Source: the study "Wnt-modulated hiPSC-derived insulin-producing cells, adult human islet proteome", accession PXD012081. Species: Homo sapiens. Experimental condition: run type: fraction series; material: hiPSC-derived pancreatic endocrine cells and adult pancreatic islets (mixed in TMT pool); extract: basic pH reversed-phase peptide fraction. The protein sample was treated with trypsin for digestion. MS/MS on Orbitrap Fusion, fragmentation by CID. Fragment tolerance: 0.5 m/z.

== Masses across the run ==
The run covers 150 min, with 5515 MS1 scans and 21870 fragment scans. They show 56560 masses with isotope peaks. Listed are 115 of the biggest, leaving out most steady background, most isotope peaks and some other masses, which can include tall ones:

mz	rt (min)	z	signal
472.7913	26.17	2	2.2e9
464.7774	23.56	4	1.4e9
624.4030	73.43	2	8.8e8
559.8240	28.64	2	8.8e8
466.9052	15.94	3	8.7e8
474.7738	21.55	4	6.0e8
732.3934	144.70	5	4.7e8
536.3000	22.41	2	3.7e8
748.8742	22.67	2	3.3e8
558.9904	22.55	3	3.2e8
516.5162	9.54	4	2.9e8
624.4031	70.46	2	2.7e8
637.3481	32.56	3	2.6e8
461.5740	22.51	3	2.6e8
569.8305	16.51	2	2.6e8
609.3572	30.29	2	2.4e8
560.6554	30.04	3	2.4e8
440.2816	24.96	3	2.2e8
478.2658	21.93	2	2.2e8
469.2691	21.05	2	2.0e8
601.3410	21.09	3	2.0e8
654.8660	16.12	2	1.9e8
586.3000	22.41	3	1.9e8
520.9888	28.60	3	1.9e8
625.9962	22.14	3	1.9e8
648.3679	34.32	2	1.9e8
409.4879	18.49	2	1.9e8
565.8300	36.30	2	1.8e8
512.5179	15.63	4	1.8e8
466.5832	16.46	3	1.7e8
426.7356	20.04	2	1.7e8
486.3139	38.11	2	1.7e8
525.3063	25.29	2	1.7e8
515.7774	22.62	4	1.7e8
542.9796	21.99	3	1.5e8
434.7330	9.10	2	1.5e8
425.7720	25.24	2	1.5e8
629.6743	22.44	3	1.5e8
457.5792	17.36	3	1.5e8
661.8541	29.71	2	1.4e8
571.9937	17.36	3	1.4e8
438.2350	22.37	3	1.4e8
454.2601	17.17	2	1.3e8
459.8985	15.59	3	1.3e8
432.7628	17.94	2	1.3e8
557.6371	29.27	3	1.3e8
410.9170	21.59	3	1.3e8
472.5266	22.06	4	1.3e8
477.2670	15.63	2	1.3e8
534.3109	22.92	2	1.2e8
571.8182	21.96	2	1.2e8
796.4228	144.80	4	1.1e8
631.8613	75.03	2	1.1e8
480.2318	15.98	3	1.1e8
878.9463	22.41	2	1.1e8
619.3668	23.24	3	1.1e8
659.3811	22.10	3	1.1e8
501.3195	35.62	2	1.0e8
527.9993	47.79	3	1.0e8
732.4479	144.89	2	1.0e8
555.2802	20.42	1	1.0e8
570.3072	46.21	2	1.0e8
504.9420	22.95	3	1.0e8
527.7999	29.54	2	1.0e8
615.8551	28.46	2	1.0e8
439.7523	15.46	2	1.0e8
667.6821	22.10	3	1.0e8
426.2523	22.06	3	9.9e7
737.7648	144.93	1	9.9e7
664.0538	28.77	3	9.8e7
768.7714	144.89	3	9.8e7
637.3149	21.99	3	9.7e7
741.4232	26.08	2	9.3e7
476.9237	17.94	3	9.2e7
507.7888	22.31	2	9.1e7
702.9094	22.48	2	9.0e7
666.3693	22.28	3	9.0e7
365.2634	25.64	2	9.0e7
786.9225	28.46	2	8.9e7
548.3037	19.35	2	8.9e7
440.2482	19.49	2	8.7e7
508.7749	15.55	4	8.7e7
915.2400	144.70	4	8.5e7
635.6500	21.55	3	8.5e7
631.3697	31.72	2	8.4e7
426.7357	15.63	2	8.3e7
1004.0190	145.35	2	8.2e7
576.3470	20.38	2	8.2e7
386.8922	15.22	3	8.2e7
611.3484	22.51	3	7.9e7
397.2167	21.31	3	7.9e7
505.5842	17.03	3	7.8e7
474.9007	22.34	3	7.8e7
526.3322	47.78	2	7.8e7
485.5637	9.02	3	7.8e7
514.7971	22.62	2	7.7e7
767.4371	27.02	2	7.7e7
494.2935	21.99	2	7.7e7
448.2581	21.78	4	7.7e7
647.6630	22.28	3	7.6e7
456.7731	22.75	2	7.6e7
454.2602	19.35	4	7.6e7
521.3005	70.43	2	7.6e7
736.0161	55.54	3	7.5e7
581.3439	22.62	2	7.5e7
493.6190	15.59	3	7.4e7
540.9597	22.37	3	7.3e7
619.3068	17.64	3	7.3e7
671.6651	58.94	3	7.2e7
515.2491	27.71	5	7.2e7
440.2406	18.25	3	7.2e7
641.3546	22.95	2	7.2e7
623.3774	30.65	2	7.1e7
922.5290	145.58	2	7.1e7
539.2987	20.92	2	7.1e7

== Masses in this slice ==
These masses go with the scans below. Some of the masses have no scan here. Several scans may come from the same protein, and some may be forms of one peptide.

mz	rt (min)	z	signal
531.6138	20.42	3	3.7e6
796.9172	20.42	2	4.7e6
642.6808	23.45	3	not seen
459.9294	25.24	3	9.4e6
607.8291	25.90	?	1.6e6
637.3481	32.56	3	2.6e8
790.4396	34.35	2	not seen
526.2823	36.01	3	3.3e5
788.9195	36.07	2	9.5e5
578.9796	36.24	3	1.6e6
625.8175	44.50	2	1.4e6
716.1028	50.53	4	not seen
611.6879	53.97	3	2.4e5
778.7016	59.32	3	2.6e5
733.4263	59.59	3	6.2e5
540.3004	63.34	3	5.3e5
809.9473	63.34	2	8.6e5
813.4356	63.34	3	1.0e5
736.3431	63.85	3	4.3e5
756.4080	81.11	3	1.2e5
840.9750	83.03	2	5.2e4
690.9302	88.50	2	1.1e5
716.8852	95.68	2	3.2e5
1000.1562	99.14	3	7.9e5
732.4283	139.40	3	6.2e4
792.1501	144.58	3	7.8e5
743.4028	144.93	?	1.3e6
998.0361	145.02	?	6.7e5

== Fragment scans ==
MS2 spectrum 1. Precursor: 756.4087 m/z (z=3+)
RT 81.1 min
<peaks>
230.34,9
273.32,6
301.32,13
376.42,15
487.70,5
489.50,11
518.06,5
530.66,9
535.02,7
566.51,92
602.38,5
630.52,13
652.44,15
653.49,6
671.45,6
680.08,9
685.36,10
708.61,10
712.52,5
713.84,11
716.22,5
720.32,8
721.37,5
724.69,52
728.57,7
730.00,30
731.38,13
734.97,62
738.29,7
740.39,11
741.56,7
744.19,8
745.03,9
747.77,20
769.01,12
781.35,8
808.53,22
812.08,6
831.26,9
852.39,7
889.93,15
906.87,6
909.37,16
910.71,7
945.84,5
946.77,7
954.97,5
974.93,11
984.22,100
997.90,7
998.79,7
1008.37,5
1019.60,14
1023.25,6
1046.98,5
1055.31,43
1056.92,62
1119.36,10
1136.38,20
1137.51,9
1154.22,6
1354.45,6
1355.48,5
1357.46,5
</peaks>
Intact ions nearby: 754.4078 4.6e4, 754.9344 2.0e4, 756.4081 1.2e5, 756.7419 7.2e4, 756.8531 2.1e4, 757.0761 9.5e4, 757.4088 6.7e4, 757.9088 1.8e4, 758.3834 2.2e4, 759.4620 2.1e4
Best hit: (tmt)-APGFEREDQVGAEYLK(tmt)
Chance of being right: 99%
Protein: RING finger protein unkempt homolog (UNK, Q9C0B0)
What each peak is:
a(1): 273.32
b(1): 301.32
y(1): 376.42
y(2): 489.50
b(8)(2+): 566.51
b(4): 602.38
b(9)(2+): 630.52
y(3): 652.44
y(3)+i: 653.49
b(10)(2+): 680.08
b(11)(2+): 708.61
b(5): 731.38
b(12)-H2O(2+): 734.97
b(12)(2+): 744.19
y(11)(2+): 769.01
y(4): 781.35
b(13)(2+): 808.53
y(5): 852.39
b(14)(2+): 889.93
y(13)(2+): 906.87
y(6): 909.37
b(15)(2+): 946.77
y(15)(2+): 984.22

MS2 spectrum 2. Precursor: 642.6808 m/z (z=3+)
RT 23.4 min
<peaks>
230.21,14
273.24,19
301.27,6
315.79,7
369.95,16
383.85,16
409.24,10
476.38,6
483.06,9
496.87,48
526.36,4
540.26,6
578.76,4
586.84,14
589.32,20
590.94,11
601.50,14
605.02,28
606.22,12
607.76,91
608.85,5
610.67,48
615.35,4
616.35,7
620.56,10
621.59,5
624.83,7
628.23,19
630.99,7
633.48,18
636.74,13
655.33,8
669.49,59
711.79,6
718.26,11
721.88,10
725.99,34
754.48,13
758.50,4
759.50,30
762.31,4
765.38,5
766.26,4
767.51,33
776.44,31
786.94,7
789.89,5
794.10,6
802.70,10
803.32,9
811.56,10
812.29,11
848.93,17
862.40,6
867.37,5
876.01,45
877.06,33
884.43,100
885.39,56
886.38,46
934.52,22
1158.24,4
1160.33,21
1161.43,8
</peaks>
Best hit: unassigned

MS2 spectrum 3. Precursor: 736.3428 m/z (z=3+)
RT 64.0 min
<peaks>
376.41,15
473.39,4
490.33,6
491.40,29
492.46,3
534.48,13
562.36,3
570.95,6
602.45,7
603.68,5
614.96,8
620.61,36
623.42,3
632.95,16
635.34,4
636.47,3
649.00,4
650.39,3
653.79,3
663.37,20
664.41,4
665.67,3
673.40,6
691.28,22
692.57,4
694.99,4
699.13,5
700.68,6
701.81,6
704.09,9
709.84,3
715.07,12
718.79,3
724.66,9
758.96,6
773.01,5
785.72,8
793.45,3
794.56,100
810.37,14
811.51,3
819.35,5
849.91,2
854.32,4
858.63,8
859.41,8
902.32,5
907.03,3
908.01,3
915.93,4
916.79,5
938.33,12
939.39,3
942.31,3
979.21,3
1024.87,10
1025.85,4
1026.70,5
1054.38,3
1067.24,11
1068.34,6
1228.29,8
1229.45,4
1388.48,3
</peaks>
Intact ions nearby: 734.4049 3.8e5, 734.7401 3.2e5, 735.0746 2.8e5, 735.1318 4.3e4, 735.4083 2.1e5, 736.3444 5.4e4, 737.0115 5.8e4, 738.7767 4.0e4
Best hit: (tmt)-YN(deam)GVFQEC(cam)C(cam)QAEDK(tmt)
Chance of being right: 55%
Other candidates: (tmt)-YNGVFQ(deam)EC(cam)C(cam)QAEDK(tmt) [40%]
Protein: Albumin (ALB, P02769, Bos taurus), a common contaminant
What each peak is under the best match:
y(1): 376.41
y(2): 491.40
y(2)+i: 492.46
b(7)(2+): 534.48
b(8)(2+): 614.96
y(3): 620.61
y(4)-H2O: 673.40
y(4): 691.28
b(9)(2+): 694.99
b(10)(2+): 758.96
b(5)-H2O: 793.45
b(11)(2+): 794.56
y(5): 819.35
b(9): 1388.48

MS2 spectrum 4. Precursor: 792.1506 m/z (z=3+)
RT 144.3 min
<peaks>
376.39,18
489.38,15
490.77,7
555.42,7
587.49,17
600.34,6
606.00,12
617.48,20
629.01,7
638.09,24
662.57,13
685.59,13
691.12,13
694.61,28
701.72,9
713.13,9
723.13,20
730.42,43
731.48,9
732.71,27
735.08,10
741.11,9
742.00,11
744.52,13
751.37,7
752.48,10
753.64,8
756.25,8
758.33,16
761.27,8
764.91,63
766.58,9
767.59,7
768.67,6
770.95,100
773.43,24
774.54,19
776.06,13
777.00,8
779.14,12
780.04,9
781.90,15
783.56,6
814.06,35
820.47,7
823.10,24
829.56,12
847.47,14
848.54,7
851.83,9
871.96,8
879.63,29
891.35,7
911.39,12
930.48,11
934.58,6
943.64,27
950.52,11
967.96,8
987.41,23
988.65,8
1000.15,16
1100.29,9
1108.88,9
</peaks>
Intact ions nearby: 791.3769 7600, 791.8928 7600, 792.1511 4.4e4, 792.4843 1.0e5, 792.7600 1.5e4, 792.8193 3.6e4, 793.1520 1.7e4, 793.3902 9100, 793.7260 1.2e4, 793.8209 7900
Best hit: (tmt)-K(tmt)NPM(ox)VETLGTVLQLK(tmt)
Chance of being right: 99%
Protein: Tyrosine-protein phosphatase non-receptor type 11 (PTPN11, Q06124)
What each peak is:
y(1): 376.39
y(2): 489.38
b(1) or b(6)(2+): 587.49
y(3)-NH3: 600.34
y(3): 617.48
b(7)-H2O(2+): 629.01
b(7)(2+): 638.09
b(8)-H2O(2+): 685.59
b(8)(2+): 694.61
b(9)(2+): 723.13
y(4): 730.42
y(4)+i: 731.48
b(10)-H2O(2+) or b(10)-NH3(2+): 764.91
b(10)(2+): 773.43
b(11)-H2O(2+): 814.06
b(11)(2+): 823.10
y(5): 829.56
b(12)(2+): 879.63
y(6): 930.48
b(13)-H2O(2+): 934.58
b(13)(2+): 943.64
b(14)(2+): 1000.15

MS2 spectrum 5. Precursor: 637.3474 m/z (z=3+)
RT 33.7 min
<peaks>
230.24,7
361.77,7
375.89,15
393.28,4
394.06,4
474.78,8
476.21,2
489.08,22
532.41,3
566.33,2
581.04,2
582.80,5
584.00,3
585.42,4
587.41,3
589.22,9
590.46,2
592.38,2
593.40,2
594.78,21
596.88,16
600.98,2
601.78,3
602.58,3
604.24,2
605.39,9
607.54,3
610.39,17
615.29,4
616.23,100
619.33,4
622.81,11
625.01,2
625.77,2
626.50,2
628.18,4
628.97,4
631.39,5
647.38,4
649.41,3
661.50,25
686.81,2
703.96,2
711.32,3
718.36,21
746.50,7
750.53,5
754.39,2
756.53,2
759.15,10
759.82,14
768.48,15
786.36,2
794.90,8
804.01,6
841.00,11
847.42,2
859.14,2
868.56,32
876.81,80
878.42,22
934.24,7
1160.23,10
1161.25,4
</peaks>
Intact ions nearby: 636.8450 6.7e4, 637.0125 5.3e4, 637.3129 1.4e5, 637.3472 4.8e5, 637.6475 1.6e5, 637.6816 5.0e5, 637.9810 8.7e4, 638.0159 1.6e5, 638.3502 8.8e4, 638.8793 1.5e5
Best hit: (tmt)-YK(tmt)PESEELTAER
Chance of being right: 99%
Protein: Protein disulfide-isomerase (P4HB, P07237)
What each peak is:
b(2)(2+): 375.89
b(1): 393.28
y(4): 476.21
b(4)(2+): 489.08
y(5): 589.22
b(6)(2+): 596.88
p-H2O(3+): 631.39
b(7)(2+): 661.50
y(6) or b(8)(2+): 718.36
y(11)(2+) or b(9)-H2O(2+): 759.15
b(9)(2+): 768.48
b(10)-H2O(2+): 794.90
b(10)(2+): 804.01
b(11)(2+): 868.56
y(8): 934.24
y(10): 1160.23
y(10)+i: 1161.25

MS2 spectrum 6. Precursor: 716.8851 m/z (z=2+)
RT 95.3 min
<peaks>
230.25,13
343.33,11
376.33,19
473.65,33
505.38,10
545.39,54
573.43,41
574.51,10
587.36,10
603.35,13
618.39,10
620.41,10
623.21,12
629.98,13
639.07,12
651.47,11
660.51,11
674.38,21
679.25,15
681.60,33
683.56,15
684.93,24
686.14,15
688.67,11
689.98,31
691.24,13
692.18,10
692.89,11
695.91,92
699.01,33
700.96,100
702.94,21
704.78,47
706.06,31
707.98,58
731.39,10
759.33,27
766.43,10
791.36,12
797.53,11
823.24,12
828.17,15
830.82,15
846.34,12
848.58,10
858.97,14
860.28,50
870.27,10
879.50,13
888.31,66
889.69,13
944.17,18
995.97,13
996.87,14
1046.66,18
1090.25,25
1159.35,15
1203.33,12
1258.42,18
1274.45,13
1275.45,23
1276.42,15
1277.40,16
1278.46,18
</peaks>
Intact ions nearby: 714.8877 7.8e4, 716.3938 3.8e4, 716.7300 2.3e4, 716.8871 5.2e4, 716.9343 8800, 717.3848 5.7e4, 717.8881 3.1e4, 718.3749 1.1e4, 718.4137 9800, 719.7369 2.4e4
Best hit: (tmt)-LSDEGEWLVR
Chance of being right: 99%
Protein: DNA polymerase subunit gamma-1 (POLG, P54098)
What each peak is:
b(1): 343.33
b(3): 545.39
y(4): 573.43
y(4)+i: 574.51
b(4): 674.38
p-H2O(2+): 707.98
b(5): 731.39
y(6): 759.33
b(6): 860.28
y(7): 888.31
y(9): 1090.25
b(8): 1159.35
b(9): 1258.42

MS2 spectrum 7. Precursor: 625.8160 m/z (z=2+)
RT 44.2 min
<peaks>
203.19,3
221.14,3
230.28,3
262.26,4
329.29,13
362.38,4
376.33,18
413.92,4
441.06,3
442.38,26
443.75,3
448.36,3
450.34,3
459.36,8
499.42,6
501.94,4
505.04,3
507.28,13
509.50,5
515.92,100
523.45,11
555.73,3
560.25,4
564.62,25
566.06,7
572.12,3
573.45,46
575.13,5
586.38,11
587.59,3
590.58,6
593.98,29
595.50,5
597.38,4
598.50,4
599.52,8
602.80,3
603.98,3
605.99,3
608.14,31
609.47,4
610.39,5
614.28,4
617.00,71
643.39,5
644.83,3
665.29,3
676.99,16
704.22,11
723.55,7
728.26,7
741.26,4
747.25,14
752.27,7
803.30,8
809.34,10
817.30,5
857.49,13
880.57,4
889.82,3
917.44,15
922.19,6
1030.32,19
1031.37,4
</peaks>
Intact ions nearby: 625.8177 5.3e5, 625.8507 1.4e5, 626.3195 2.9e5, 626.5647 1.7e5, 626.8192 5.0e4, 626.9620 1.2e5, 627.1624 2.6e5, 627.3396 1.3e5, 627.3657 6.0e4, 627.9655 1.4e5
Best hit: (tmt)-VIGSGC(cam)NLDS
Chance of being right: 99%
Protein: L-lactate dehydrogenase B chain (LDHB, P07195) (or a close relative)
What each peak is:
y(2): 221.14
b(1): 329.29
b(2): 442.38
y(4): 448.36
b(3): 499.42
b(4): 586.38
y(5): 608.14
p-H2O(2+): 617.00
b(5): 643.39
y(6): 665.29
y(7): 752.27
b(6): 803.30
y(8): 809.34
b(7): 917.44
b(8): 1030.32
b(8)+i: 1031.37

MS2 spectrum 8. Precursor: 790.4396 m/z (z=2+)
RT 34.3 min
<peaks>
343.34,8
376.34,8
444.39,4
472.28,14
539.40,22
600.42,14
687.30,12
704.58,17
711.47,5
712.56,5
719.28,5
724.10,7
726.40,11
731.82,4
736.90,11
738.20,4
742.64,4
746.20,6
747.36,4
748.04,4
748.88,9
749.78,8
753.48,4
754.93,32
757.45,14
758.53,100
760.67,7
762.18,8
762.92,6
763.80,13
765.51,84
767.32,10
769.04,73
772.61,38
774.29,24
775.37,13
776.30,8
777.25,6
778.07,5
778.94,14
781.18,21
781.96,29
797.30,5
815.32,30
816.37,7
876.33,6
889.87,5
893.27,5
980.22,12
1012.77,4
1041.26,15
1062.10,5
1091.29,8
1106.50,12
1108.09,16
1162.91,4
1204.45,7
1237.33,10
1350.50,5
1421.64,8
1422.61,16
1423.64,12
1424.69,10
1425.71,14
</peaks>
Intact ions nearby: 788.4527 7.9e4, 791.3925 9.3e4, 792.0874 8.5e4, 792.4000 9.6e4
Best hit: (tmt)-LEQSQPEYK(tmt)
Chance of being right: 99%
Protein: Cerebellar degeneration-related protein 2-like (CDR2L, Q86X02)
What each peak is:
b(1): 343.34
y(1): 376.34
a(2): 444.39
b(2): 472.28
y(2): 539.40
b(3): 600.42
b(4): 687.30
y(4): 765.51
p-H2O(2+): 781.18
b(5)-H2O: 797.30
b(5): 815.32
b(5)+i: 816.37
y(5)-NH3: 876.33
y(5): 893.27
y(6): 980.22
b(7): 1041.26
b(8): 1204.45
y(8): 1237.33

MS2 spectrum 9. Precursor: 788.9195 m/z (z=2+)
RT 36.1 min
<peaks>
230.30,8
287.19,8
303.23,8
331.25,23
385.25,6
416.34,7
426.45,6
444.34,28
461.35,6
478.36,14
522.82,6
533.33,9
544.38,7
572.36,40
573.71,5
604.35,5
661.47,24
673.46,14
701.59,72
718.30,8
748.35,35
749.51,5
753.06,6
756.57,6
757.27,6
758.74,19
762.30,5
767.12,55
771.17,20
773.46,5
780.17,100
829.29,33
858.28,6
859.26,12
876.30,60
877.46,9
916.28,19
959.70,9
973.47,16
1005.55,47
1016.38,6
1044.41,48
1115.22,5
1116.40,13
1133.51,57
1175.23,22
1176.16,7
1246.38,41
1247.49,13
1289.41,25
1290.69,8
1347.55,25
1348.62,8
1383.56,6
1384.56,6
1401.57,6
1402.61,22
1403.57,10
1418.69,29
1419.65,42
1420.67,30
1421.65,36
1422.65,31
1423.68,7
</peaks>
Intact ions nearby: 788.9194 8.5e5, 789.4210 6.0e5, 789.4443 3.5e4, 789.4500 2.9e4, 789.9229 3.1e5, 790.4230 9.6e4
Best hit: (tmt)-TLQEQSGAMNIR
Chance of being right: 99%
Protein: Vacuolar protein sorting-associated protein 52 homolog (VPS52, Q8N1B4)
What each peak is:
a(1): 303.23
b(1) or y(6)(2+): 331.25
y(3)-NH3: 385.25
a(2): 416.34
b(2): 444.34
y(4): 533.33
a(3): 544.38
b(3): 572.36
y(5): 604.35
y(6): 661.47
a(4): 673.46
b(4): 701.59
y(7): 748.35
y(7)+i: 749.51
p-H2O(2+): 780.17
b(5): 829.29
y(8)-H2O: 858.28
y(8)-NH3: 859.26
y(8): 876.30
y(8)+i: 877.46
b(6): 916.28
b(7): 973.47
y(9): 1005.55
b(8): 1044.41
y(10)-NH3: 1116.40
y(10): 1133.51
y(11): 1246.38
y(11)+i: 1247.49
b(10): 1289.41
b(11)-H2O: 1384.56
b(11): 1402.61
b(11)+i: 1403.57

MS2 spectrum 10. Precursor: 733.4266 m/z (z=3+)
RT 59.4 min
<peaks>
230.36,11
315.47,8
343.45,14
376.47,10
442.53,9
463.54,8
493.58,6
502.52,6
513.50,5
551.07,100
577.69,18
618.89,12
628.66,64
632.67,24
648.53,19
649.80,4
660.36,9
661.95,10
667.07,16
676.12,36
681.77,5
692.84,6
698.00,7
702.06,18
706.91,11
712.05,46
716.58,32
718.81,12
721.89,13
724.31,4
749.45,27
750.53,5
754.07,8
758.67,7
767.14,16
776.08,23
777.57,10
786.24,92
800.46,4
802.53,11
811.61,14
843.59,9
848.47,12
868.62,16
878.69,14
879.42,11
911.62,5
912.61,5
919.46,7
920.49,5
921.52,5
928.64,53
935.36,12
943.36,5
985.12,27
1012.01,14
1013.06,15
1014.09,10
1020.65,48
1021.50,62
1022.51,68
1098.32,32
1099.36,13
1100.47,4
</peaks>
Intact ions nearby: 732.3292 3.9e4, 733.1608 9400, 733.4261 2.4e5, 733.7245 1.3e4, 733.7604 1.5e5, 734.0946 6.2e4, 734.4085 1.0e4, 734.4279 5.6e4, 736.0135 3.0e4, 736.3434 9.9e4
Best hit: (tmt)-IVADK(tmt)DYSVTANSK(tmt)
Chance of being right: 99%
Protein: L-lactate dehydrogenase B chain (LDHB, P07195)
What each peak is:
a(1): 315.47
b(1): 343.45
y(1): 376.47
b(2): 442.53
y(2): 463.54
b(5)(2+): 493.58
b(3): 513.50
b(6)(2+): 551.07
y(3): 577.69
b(4): 628.66
b(7)(2+): 632.67
y(4): 648.53
b(8)-H2O(2+): 667.07
b(8)(2+): 676.12
b(9)-H2O(2+): 716.58
y(5): 749.45
y(5)+i: 750.53
b(10)-H2O(2+): 767.14
b(10)(2+): 776.08
y(10)(2+): 786.24
b(11)(2+): 811.61
y(11)(2+): 843.59
y(6): 848.47
b(12)(2+): 868.62
y(12)(2+): 879.42
y(13)(2+): 928.64

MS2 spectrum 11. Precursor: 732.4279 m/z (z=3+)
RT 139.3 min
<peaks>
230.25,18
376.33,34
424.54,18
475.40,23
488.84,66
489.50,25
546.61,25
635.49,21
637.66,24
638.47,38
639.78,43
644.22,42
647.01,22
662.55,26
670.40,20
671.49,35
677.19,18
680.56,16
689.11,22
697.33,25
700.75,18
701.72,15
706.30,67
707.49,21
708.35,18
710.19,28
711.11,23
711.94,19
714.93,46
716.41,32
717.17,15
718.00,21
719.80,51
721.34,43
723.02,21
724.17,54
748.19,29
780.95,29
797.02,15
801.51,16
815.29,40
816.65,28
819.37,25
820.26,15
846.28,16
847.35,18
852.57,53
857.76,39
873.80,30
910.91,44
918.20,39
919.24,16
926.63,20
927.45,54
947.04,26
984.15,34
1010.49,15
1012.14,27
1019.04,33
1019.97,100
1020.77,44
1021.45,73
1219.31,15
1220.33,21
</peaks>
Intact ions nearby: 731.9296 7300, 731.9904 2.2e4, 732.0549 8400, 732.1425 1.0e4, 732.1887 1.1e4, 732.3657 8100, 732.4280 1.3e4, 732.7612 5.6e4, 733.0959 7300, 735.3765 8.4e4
Best hit: (tmt)-IYELAVWDENK(tmt)K(tmt)
Chance of being right: 99%
Protein: Zinc finger protein 318 (ZNF318, Q5VUA4)
What each peak is:
y(1): 376.33
y(4)(2+): 488.84
y(6)(2+): 639.78
y(7)(2+): 689.11
y(8)(2+): 724.17
b(4): 748.19
y(9)(2+): 780.95
b(5): 819.37
b(5)+i: 820.26
y(3): 847.35
b(11)(2+): 910.91
y(11)(2+): 927.45
b(8): 1219.31

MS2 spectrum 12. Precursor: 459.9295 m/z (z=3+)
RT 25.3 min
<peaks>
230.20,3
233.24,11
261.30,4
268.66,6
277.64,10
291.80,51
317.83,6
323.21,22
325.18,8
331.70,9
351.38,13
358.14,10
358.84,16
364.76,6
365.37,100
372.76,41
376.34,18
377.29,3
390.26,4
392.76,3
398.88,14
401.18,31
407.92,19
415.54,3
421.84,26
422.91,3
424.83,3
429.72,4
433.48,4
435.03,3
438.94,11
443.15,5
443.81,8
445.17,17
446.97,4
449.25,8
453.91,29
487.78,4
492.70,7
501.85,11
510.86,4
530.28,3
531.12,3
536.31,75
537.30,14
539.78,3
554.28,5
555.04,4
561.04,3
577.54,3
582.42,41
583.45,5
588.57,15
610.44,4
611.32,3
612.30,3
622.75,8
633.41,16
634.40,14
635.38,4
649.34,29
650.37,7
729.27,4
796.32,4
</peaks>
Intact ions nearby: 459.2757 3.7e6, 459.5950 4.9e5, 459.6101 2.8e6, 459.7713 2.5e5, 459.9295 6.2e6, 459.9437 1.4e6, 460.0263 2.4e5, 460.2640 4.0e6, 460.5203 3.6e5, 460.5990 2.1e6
Best hit: (tmt)-TGGHFIC(cam)K(tmt)
Chance of being right: 99%
Protein: Cap-specific mRNA (nucleoside-2'-O-)-methyltransferase 1 (CMTR1, Q8N1G2)
What each peak is:
b(4)(2+): 291.80
b(5)(2+): 365.37
y(1): 376.34
y(1)+i: 377.29
y(4)(2+): 398.88
b(6)(2+): 421.84
b(3): 445.17
p-H2O(3+): 453.91
b(7)(2+): 501.85
y(2): 536.31
y(2)+i: 537.30
b(4): 582.42
b(4)+i: 583.45
y(3): 649.34
y(3)+i: 650.37
b(5): 729.27
y(4): 796.32

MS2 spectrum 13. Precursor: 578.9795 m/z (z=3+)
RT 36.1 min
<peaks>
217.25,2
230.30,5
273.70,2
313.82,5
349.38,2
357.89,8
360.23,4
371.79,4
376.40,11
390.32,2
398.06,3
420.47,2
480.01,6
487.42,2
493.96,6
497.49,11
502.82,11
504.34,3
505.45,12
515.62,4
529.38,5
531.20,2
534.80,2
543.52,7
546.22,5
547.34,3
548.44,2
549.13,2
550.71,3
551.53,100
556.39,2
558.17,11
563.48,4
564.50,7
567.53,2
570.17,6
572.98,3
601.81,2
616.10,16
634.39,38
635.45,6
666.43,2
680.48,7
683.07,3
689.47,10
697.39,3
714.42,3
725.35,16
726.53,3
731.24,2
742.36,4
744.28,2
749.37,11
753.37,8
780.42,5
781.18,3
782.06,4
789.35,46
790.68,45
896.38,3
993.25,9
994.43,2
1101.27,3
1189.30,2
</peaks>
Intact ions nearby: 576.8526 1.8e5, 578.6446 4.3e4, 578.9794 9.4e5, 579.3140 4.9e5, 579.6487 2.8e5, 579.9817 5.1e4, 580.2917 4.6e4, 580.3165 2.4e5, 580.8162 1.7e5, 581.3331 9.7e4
Best hit: (tmt)-C(cam)RPVPFDEEK(tmt)
Chance of being right: 99%
Protein: 1-phosphatidylinositol 4,5-bisphosphate phosphodiesterase gamma-1 (PLCG1, P19174)
What each peak is:
b(2)(2+): 273.70
b(4)(2+): 371.79
y(1): 376.40
b(1): 390.32
b(5)(2+): 420.47
y(2)-H2O: 487.42
b(6)(2+): 493.96
y(6)(2+): 497.49
y(2): 505.45
b(2)-NH3: 529.38
b(2): 546.22
b(7)(2+): 551.53
b(8)(2+): 616.10
y(3): 634.39
y(3)+i: 635.45
b(9)(2+): 680.48
b(4)-NH3: 725.35
b(4)-NH3+i: 726.53
b(4): 742.36
y(4): 749.37
y(5): 896.38
y(6): 993.25
y(6)+i: 994.43

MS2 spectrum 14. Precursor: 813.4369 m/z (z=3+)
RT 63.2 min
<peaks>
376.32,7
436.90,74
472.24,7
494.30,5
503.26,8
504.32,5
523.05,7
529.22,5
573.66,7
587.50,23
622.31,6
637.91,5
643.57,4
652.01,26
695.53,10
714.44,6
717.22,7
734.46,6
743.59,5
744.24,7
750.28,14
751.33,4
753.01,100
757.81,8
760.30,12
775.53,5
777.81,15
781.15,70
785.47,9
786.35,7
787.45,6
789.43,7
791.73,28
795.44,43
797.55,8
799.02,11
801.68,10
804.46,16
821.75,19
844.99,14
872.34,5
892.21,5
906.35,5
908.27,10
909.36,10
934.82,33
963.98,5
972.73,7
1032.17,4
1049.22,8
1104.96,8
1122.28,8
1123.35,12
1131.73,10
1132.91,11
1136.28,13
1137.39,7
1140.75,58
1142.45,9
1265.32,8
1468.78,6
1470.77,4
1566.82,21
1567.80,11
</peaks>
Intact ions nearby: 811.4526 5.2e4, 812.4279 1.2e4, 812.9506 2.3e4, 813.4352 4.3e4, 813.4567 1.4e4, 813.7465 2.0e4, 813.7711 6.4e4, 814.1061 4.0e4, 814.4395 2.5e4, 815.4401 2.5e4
Best hit: (tmt)-AK(tmt)VDATEESDLAQQYGVR
Chance of being right: 99%
Protein: Protein disulfide-isomerase (P4HB, P07237)
What each peak is:
b(4)(2+): 436.90
y(4): 494.30
b(6)(2+): 523.05
b(7)(2+): 587.50
y(5): 622.31
b(8)(2+): 652.01
b(9)(2+): 695.53
y(6): 750.28
y(6)+i: 751.33
b(10)(2+): 753.01
b(3): 757.81
y(7)-NH3: 804.46
y(7): 821.75
b(12)(2+): 844.99
b(13)(2+): 909.36
y(8): 934.82
b(17)(2+): 1132.91
y(14): 1566.82
y(14)+i: 1567.80

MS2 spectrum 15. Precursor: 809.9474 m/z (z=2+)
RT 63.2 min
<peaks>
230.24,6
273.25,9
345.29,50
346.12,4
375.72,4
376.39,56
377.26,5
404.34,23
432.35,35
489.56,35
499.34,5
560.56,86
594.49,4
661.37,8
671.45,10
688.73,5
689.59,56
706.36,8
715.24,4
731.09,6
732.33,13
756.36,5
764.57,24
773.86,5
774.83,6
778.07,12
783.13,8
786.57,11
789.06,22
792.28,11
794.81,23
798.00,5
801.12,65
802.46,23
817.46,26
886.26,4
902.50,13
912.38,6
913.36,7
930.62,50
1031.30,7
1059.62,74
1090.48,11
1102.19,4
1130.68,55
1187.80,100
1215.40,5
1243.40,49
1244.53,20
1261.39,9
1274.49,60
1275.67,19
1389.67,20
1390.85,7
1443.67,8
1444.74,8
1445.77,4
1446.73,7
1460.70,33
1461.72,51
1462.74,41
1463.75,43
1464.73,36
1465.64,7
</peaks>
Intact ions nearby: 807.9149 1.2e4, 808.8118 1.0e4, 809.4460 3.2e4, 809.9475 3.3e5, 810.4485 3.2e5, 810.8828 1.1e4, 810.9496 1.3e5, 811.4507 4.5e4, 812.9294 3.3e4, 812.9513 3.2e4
Best hit: (tmt)-DSPC(cam)QLEALK(tmt)
Chance of being right: 99%
Protein: Ribonuclease inhibitor (RNH1, P13489)
What each peak is:
b(1): 345.29
y(1): 376.39
y(1)+i: 377.26
a(2): 404.34
b(2): 432.35
y(2): 489.56
y(3): 560.56
y(8)(2+): 594.49
a(4): 661.37
b(4)-H2O: 671.45
y(4): 689.59
p-H2O(2+): 801.12
y(5): 802.46
b(5): 817.46
a(6): 902.50
y(6) or b(6): 930.62
b(7): 1059.62
b(8): 1130.68
y(8): 1187.80

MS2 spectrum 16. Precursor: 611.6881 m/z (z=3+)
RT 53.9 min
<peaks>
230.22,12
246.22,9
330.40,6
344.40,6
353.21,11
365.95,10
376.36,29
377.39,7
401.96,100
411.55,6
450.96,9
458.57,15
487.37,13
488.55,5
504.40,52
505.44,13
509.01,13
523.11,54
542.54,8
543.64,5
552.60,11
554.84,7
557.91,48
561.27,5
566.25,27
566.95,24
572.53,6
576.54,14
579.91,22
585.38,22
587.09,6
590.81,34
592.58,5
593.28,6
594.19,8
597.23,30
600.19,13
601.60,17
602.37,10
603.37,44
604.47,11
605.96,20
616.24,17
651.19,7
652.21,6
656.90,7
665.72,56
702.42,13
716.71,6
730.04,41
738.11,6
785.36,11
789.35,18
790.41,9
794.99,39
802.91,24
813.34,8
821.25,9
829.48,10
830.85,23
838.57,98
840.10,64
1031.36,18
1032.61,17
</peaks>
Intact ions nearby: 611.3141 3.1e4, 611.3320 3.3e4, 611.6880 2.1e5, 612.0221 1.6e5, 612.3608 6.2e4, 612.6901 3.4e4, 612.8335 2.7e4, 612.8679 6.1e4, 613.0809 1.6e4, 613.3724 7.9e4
Best hit: (tmt)-TAREDLESVVQK(tmt)
Chance of being right: 99%
Protein: Rab proteins geranylgeranyltransferase component A 1 (CHM, P24386)
What each peak is:
b(4)(2+): 344.40
y(1): 376.36
y(1)+i: 377.39
b(5)(2+) or b(2): 401.96
b(6)(2+): 458.57
y(2): 504.40
y(2)+i: 505.44
b(7)(2+): 523.11
b(8)(2+): 566.25
y(3)-H2O: 585.38
y(3): 603.37
y(3)+i: 604.47
p-H2O(3+): 605.96
b(9)(2+): 616.24
b(10)(2+): 665.72
y(4): 702.42
y(10)(2+): 716.71
b(5)-NH3: 785.36
y(5): 789.35
y(5)+i: 790.41
y(7): 1031.36

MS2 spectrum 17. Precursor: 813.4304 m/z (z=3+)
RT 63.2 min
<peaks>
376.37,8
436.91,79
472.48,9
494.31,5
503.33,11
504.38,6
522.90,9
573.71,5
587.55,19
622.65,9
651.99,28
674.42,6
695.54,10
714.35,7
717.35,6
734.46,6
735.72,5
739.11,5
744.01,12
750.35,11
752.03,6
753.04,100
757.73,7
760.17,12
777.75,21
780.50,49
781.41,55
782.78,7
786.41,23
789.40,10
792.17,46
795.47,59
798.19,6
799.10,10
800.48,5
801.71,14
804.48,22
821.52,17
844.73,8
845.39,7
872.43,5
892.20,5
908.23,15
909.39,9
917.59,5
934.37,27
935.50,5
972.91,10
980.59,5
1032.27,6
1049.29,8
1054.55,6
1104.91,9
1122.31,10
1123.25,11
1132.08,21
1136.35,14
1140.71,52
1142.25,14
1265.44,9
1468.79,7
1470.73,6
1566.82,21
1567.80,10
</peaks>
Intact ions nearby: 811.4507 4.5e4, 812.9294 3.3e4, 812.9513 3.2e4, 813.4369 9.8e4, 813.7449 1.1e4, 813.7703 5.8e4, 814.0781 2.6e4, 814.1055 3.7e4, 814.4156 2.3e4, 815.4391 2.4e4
The same precursor as scan 14 and at about the same time. The peaks in common include that scan's b(8)(2+), b(9)(2+), b(10)(2+), y(4), y(6), y(7), y(8) and y(14).
Best hit: (tmt)-AK(tmt)VDATEESDLAQQYGVR
Chance of being right: 90%
Protein: Protein disulfide-isomerase (P4HB, P07237)
What each peak is:
b(4)(2+): 436.91
b(5)(2+): 472.48
y(4): 494.31
b(6)(2+): 522.90
b(7)(2+): 587.55
b(8)(2+): 651.99
b(9)(2+): 695.54
b(10)-H2O(2+): 744.01
y(6): 750.35
b(10)(2+): 753.04
b(3): 757.73
b(11)-H2O(2+): 800.48
y(7)-NH3: 804.48
y(7): 821.52
b(4): 872.43
y(8)-NH3: 917.59
y(8): 934.37
y(8)+i: 935.50
b(14)(2+): 972.91
y(9): 1049.29
b(15)(2+): 1054.55
y(10): 1136.35
y(11): 1265.44
y(14): 1566.82
y(14)+i: 1567.80

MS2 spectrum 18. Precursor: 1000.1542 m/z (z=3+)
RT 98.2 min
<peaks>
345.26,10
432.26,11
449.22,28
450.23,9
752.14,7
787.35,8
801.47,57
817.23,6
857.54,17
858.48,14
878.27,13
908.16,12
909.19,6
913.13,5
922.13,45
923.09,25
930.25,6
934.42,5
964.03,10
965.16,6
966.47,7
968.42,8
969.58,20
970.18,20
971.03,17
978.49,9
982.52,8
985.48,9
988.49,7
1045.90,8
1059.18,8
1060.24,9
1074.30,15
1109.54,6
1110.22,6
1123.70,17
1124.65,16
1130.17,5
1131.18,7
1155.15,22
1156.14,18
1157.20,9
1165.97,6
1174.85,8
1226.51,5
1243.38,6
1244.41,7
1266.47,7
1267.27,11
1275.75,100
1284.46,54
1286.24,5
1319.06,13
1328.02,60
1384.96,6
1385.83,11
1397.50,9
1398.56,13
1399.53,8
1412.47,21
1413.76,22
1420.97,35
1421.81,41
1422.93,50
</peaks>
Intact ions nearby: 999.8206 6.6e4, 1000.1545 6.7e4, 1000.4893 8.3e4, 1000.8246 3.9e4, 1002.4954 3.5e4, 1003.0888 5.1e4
Best hit: (tmt)-DSPC(cam)QLEALK(tmt)LESC(cam)GVTSDNC(cam)R as its M+1 isotope
Chance of being right: 90%
Protein: Ribonuclease inhibitor (RNH1, P13489)
What each peak is:
b(1): 345.26
b(2): 432.26
y(3): 449.22
y(3)+i: 450.23
y(6): 752.14
b(5): 817.23
b(11)(2+): 857.54
y(13)(2+): 878.27
y(8): 908.16
y(8)+i: 909.19
b(12)-H2O(2+): 913.13
b(12)(2+): 922.13
b(6): 930.25
y(14)(2+): 934.42
y(15)(2+): 970.18
b(14)(2+): 1045.90
b(15)(2+): 1074.30
b(16)(2+): 1123.70
y(18)(2+): 1155.15
y(11): 1284.46
y(12): 1397.50
b(21)(2+): 1412.47

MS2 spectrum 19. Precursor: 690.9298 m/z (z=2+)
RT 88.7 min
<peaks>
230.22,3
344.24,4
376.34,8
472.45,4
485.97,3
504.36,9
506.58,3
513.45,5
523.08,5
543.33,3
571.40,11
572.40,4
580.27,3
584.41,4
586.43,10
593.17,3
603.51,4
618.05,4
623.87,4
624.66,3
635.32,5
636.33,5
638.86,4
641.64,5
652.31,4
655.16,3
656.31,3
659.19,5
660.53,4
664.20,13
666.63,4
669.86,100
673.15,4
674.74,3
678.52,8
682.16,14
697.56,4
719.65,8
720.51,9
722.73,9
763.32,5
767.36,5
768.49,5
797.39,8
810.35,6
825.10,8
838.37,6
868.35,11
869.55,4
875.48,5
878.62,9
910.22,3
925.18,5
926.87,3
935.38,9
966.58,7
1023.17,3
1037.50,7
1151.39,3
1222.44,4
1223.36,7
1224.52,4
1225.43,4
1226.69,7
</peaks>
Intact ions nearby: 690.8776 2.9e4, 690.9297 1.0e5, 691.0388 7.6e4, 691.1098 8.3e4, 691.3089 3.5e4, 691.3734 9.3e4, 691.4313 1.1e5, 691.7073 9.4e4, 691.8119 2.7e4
Best hit: (tmt)-NAGVILAPLQR
Chance of being right: 90%
Protein: Nicotinamide/nicotinic acid mononucleotide adenylyltransferase 1 (NMNAT1, Q9HAN9)
What each peak is:
b(1): 344.24
a(4): 543.33
b(4): 571.40
b(4)+i: 572.40
b(6): 797.39
y(7): 810.35
b(7): 868.35
b(7)+i: 869.55
y(9): 966.58
y(10): 1037.50

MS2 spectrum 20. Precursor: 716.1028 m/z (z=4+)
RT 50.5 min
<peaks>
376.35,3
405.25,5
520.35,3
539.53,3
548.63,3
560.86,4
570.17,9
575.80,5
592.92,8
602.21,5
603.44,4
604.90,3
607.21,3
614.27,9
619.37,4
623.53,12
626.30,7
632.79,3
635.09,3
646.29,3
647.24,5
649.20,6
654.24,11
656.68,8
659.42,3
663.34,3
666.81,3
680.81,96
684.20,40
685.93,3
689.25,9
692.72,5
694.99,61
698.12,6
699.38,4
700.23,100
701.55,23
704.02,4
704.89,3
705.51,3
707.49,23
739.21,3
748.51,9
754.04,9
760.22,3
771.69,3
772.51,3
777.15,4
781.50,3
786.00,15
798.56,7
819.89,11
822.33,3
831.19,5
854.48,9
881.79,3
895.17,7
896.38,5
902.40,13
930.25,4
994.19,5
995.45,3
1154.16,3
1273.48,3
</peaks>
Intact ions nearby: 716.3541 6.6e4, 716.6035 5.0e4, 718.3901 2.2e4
Best hit: (tmt)-EM(ox)PPSDK(tmt)TPLHC(cam)VM(ox)EVDTER
Chance of being right: 99%
Protein: ATP-binding cassette sub-family F member 2 (ABCF2, Q9UG63)
What each peak is:
y(3): 405.25
y(4): 520.35
b(11)(3+): 570.17
y(5)-NH3: 602.21
y(5): 619.37
b(12)(3+): 623.53
y(10)(2+): 646.29
y(14)(3+): 654.24
b(8)(2+): 680.81
b(4): 700.23
b(15)(3+) or y(6): 748.51
y(17)(3+): 754.04
b(10)(2+): 786.00
b(17)(3+): 819.89
b(11)(2+): 854.48
b(6): 902.40

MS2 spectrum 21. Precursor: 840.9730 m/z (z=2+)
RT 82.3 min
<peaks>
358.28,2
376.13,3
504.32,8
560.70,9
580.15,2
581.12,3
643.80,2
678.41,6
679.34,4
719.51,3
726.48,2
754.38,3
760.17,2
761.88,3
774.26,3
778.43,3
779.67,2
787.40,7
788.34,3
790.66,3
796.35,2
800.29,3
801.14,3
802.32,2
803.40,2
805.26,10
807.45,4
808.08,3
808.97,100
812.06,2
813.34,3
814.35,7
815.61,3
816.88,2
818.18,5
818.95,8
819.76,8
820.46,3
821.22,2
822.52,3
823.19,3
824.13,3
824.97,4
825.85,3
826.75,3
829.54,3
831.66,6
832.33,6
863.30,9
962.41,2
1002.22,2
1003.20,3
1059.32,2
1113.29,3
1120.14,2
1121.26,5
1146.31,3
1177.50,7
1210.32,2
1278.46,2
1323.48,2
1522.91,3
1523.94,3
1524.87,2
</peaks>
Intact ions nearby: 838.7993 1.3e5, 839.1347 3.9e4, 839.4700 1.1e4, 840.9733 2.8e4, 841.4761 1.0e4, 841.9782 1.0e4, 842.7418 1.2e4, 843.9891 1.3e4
Best hit: (tmt)-QITM(ox)VPFDQK(tmt)
Chance of being right: 90%
Protein: Rho GTPase-activating protein 26 (ARHGAP26, Q9UNA1)
What each peak is:
y(1): 376.13
y(2): 504.32
b(5)-H2O: 800.29
b(5): 818.18
y(5): 863.30
b(8): 1177.50

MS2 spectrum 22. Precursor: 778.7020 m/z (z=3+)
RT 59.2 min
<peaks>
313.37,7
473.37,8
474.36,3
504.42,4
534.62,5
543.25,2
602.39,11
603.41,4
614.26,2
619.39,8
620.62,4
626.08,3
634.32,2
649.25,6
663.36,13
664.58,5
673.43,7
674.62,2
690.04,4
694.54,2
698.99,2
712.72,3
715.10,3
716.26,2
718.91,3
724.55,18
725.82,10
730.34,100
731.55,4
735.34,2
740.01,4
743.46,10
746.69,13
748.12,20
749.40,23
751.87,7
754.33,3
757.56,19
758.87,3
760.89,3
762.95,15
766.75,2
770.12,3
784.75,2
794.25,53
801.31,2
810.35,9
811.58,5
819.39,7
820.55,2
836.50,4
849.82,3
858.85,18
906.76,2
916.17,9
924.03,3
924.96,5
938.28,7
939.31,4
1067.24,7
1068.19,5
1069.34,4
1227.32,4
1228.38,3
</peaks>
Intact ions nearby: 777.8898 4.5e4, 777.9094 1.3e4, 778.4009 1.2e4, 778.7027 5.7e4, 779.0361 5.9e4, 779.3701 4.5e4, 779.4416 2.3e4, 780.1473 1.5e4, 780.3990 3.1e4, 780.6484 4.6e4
Best hit: (tmt)-YNGVFQEC(cam)C(cam)QAEDK(tmt)GA
Chance of being right: 99%
Protein: Albumin (ALB, P02769, Bos taurus), a common contaminant
What each peak is:
y(3): 504.42
y(4)-NH3: 602.39
y(4)-NH3+i: 603.41
b(8)(2+): 614.26
y(4): 619.39
y(9)(2+): 634.32
b(4): 663.36
y(5)-H2O: 730.34
y(5): 748.12
b(10)-H2O(2+): 749.40
y(11)(2+): 762.95
b(11)(2+): 794.25
y(6)-H2O: 801.31
b(5): 810.35
y(6): 819.39
y(6)+i: 820.55
y(12)(2+): 836.50
b(12)(2+): 858.85
b(13)(2+): 916.17
b(6): 938.28
b(6)+i: 939.31

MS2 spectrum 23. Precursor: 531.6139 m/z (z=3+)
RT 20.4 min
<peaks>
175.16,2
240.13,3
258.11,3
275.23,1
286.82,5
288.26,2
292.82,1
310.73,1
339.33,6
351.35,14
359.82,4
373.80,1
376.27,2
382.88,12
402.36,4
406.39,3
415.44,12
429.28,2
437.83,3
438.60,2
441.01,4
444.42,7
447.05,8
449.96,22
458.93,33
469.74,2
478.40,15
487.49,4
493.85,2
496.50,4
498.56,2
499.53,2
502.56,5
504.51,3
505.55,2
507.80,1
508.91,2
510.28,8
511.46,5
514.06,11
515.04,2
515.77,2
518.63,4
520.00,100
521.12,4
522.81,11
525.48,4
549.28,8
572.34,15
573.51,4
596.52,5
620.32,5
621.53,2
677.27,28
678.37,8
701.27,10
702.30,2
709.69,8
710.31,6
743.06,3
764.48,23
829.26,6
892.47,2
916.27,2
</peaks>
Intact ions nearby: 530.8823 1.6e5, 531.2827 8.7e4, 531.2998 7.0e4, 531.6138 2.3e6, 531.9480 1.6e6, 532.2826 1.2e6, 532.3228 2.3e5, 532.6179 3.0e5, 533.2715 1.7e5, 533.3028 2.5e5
Compared with scan 9, the neutral mass is about 16.00 Da heavier. Shared peaks include scan 9's b(2), b(3) and b(4). Shifted by that mass: scan 9's y(4) to 549.28, y(5) to 620.32, y(6) to 677.27, y(7) to 764.48.
Best hit: (tmt)-TLQEQSGAM(ox)NIR
Chance of being right: 99%
Protein: Vacuolar protein sorting-associated protein 52 homolog (VPS52, Q8N1B4)
What each peak is:
y(1): 175.16
y(6)(2+): 339.33
b(4)(2+): 351.35
y(7)(2+): 382.88
y(3): 402.36
b(5)(2+): 415.44
b(2): 444.42
b(6)-H2O(2+): 449.96
b(6)(2+): 458.93
b(7)-H2O(2+): 478.40
b(7)(2+): 487.49
b(8)-H2O(2+): 514.06
b(8)(2+): 522.81
y(4): 549.28
b(3): 572.34
b(3)+i: 573.51
b(9)(2+): 596.52
y(5): 620.32
y(6): 677.27
y(6)+i: 678.37
b(4): 701.27
b(4)+i: 702.30
b(11)(2+): 709.69
y(7): 764.48

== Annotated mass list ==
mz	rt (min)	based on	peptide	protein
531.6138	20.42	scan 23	(tmt)-TLQEQSGAM(ox)NIR	VPS52
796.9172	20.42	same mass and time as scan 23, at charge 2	(tmt)-TLQEQSGAM(ox)NIR	VPS52
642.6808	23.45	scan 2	no label	-
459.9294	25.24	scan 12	(tmt)-TGGHFIC(cam)K(tmt)	CMTR1
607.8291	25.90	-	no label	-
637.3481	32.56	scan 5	(tmt)-YK(tmt)PESEELTAER	P4HB
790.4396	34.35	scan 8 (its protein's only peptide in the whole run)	(tmt)-LEQSQPEYK(tmt)	CDR2L (rests on one peptide)
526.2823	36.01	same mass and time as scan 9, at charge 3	(tmt)-TLQEQSGAMNIR	VPS52
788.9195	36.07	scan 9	(tmt)-TLQEQSGAMNIR	VPS52
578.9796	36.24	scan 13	(tmt)-C(cam)RPVPFDEEK(tmt)	PLCG1
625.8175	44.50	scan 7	(tmt)-VIGSGC(cam)NLDS	LDHB (or a close relative)
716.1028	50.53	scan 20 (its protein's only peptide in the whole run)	(tmt)-EM(ox)PPSDK(tmt)TPLHC(cam)VM(ox)EVDTER	ABCF2 (rests on one peptide)
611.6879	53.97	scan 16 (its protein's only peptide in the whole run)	(tmt)-TAREDLESVVQK(tmt)	CHM (rests on one peptide)
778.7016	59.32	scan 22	(tmt)-YNGVFQEC(cam)C(cam)QAEDK(tmt)GA	ALB of Bos taurus, a contaminant
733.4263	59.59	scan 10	(tmt)-IVADK(tmt)DYSVTANSK(tmt)	LDHB
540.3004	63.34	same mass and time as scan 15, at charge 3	(tmt)-DSPC(cam)QLEALK(tmt)	RNH1
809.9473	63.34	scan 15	(tmt)-DSPC(cam)QLEALK(tmt)	RNH1
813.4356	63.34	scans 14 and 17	(tmt)-AK(tmt)VDATEESDLAQQYGVR	P4HB
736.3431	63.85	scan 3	(tmt)-YN(deam)GVFQEC(cam)C(cam)QAEDK(tmt) (site uncertain)	ALB of Bos taurus, a contaminant
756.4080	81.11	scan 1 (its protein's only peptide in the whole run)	(tmt)-APGFEREDQVGAEYLK(tmt)	UNK (rests on one peptide)
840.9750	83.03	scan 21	(tmt)-QITM(ox)VPFDQK(tmt)	ARHGAP26
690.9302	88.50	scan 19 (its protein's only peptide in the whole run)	(tmt)-NAGVILAPLQR	NMNAT1 (rests on one peptide)
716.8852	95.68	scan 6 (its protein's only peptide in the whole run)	(tmt)-LSDEGEWLVR	POLG (rests on one peptide)
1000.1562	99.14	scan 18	(tmt)-DSPC(cam)QLEALK(tmt)LESC(cam)GVTSDNC(cam)R as its M+1 isotope	RNH1
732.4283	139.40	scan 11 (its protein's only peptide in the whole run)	(tmt)-IYELAVWDENK(tmt)K(tmt)	ZNF318 (rests on one peptide)
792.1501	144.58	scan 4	(tmt)-K(tmt)NPM(ox)VETLGTVLQLK(tmt)	PTPN11
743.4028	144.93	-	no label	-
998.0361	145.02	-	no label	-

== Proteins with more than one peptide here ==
- Scans 3 and 22: 2 peptides of Albumin (ALB, P02769, Bos taurus), a common contaminant. These scans cover residues 184-199 of its 607 residues.
- Scans 5, 14 and 17: 2 peptides of Protein disulfide-isomerase (P4HB, P07237). These scans cover residues 80-97 and 327-338 of its 508 residues.
- Scans 7 and 10: 2 peptides of L-lactate dehydrogenase B chain (LDHB, P07195). These scans cover residues 78-91 and 159-168 of its 334 residues. 1 of the peptides could also come from a close relative.
- Scans 15 and 18: 2 peptides of Ribonuclease inhibitor (RNH1, P13489). These scans cover residues 196-217 of its 461 residues.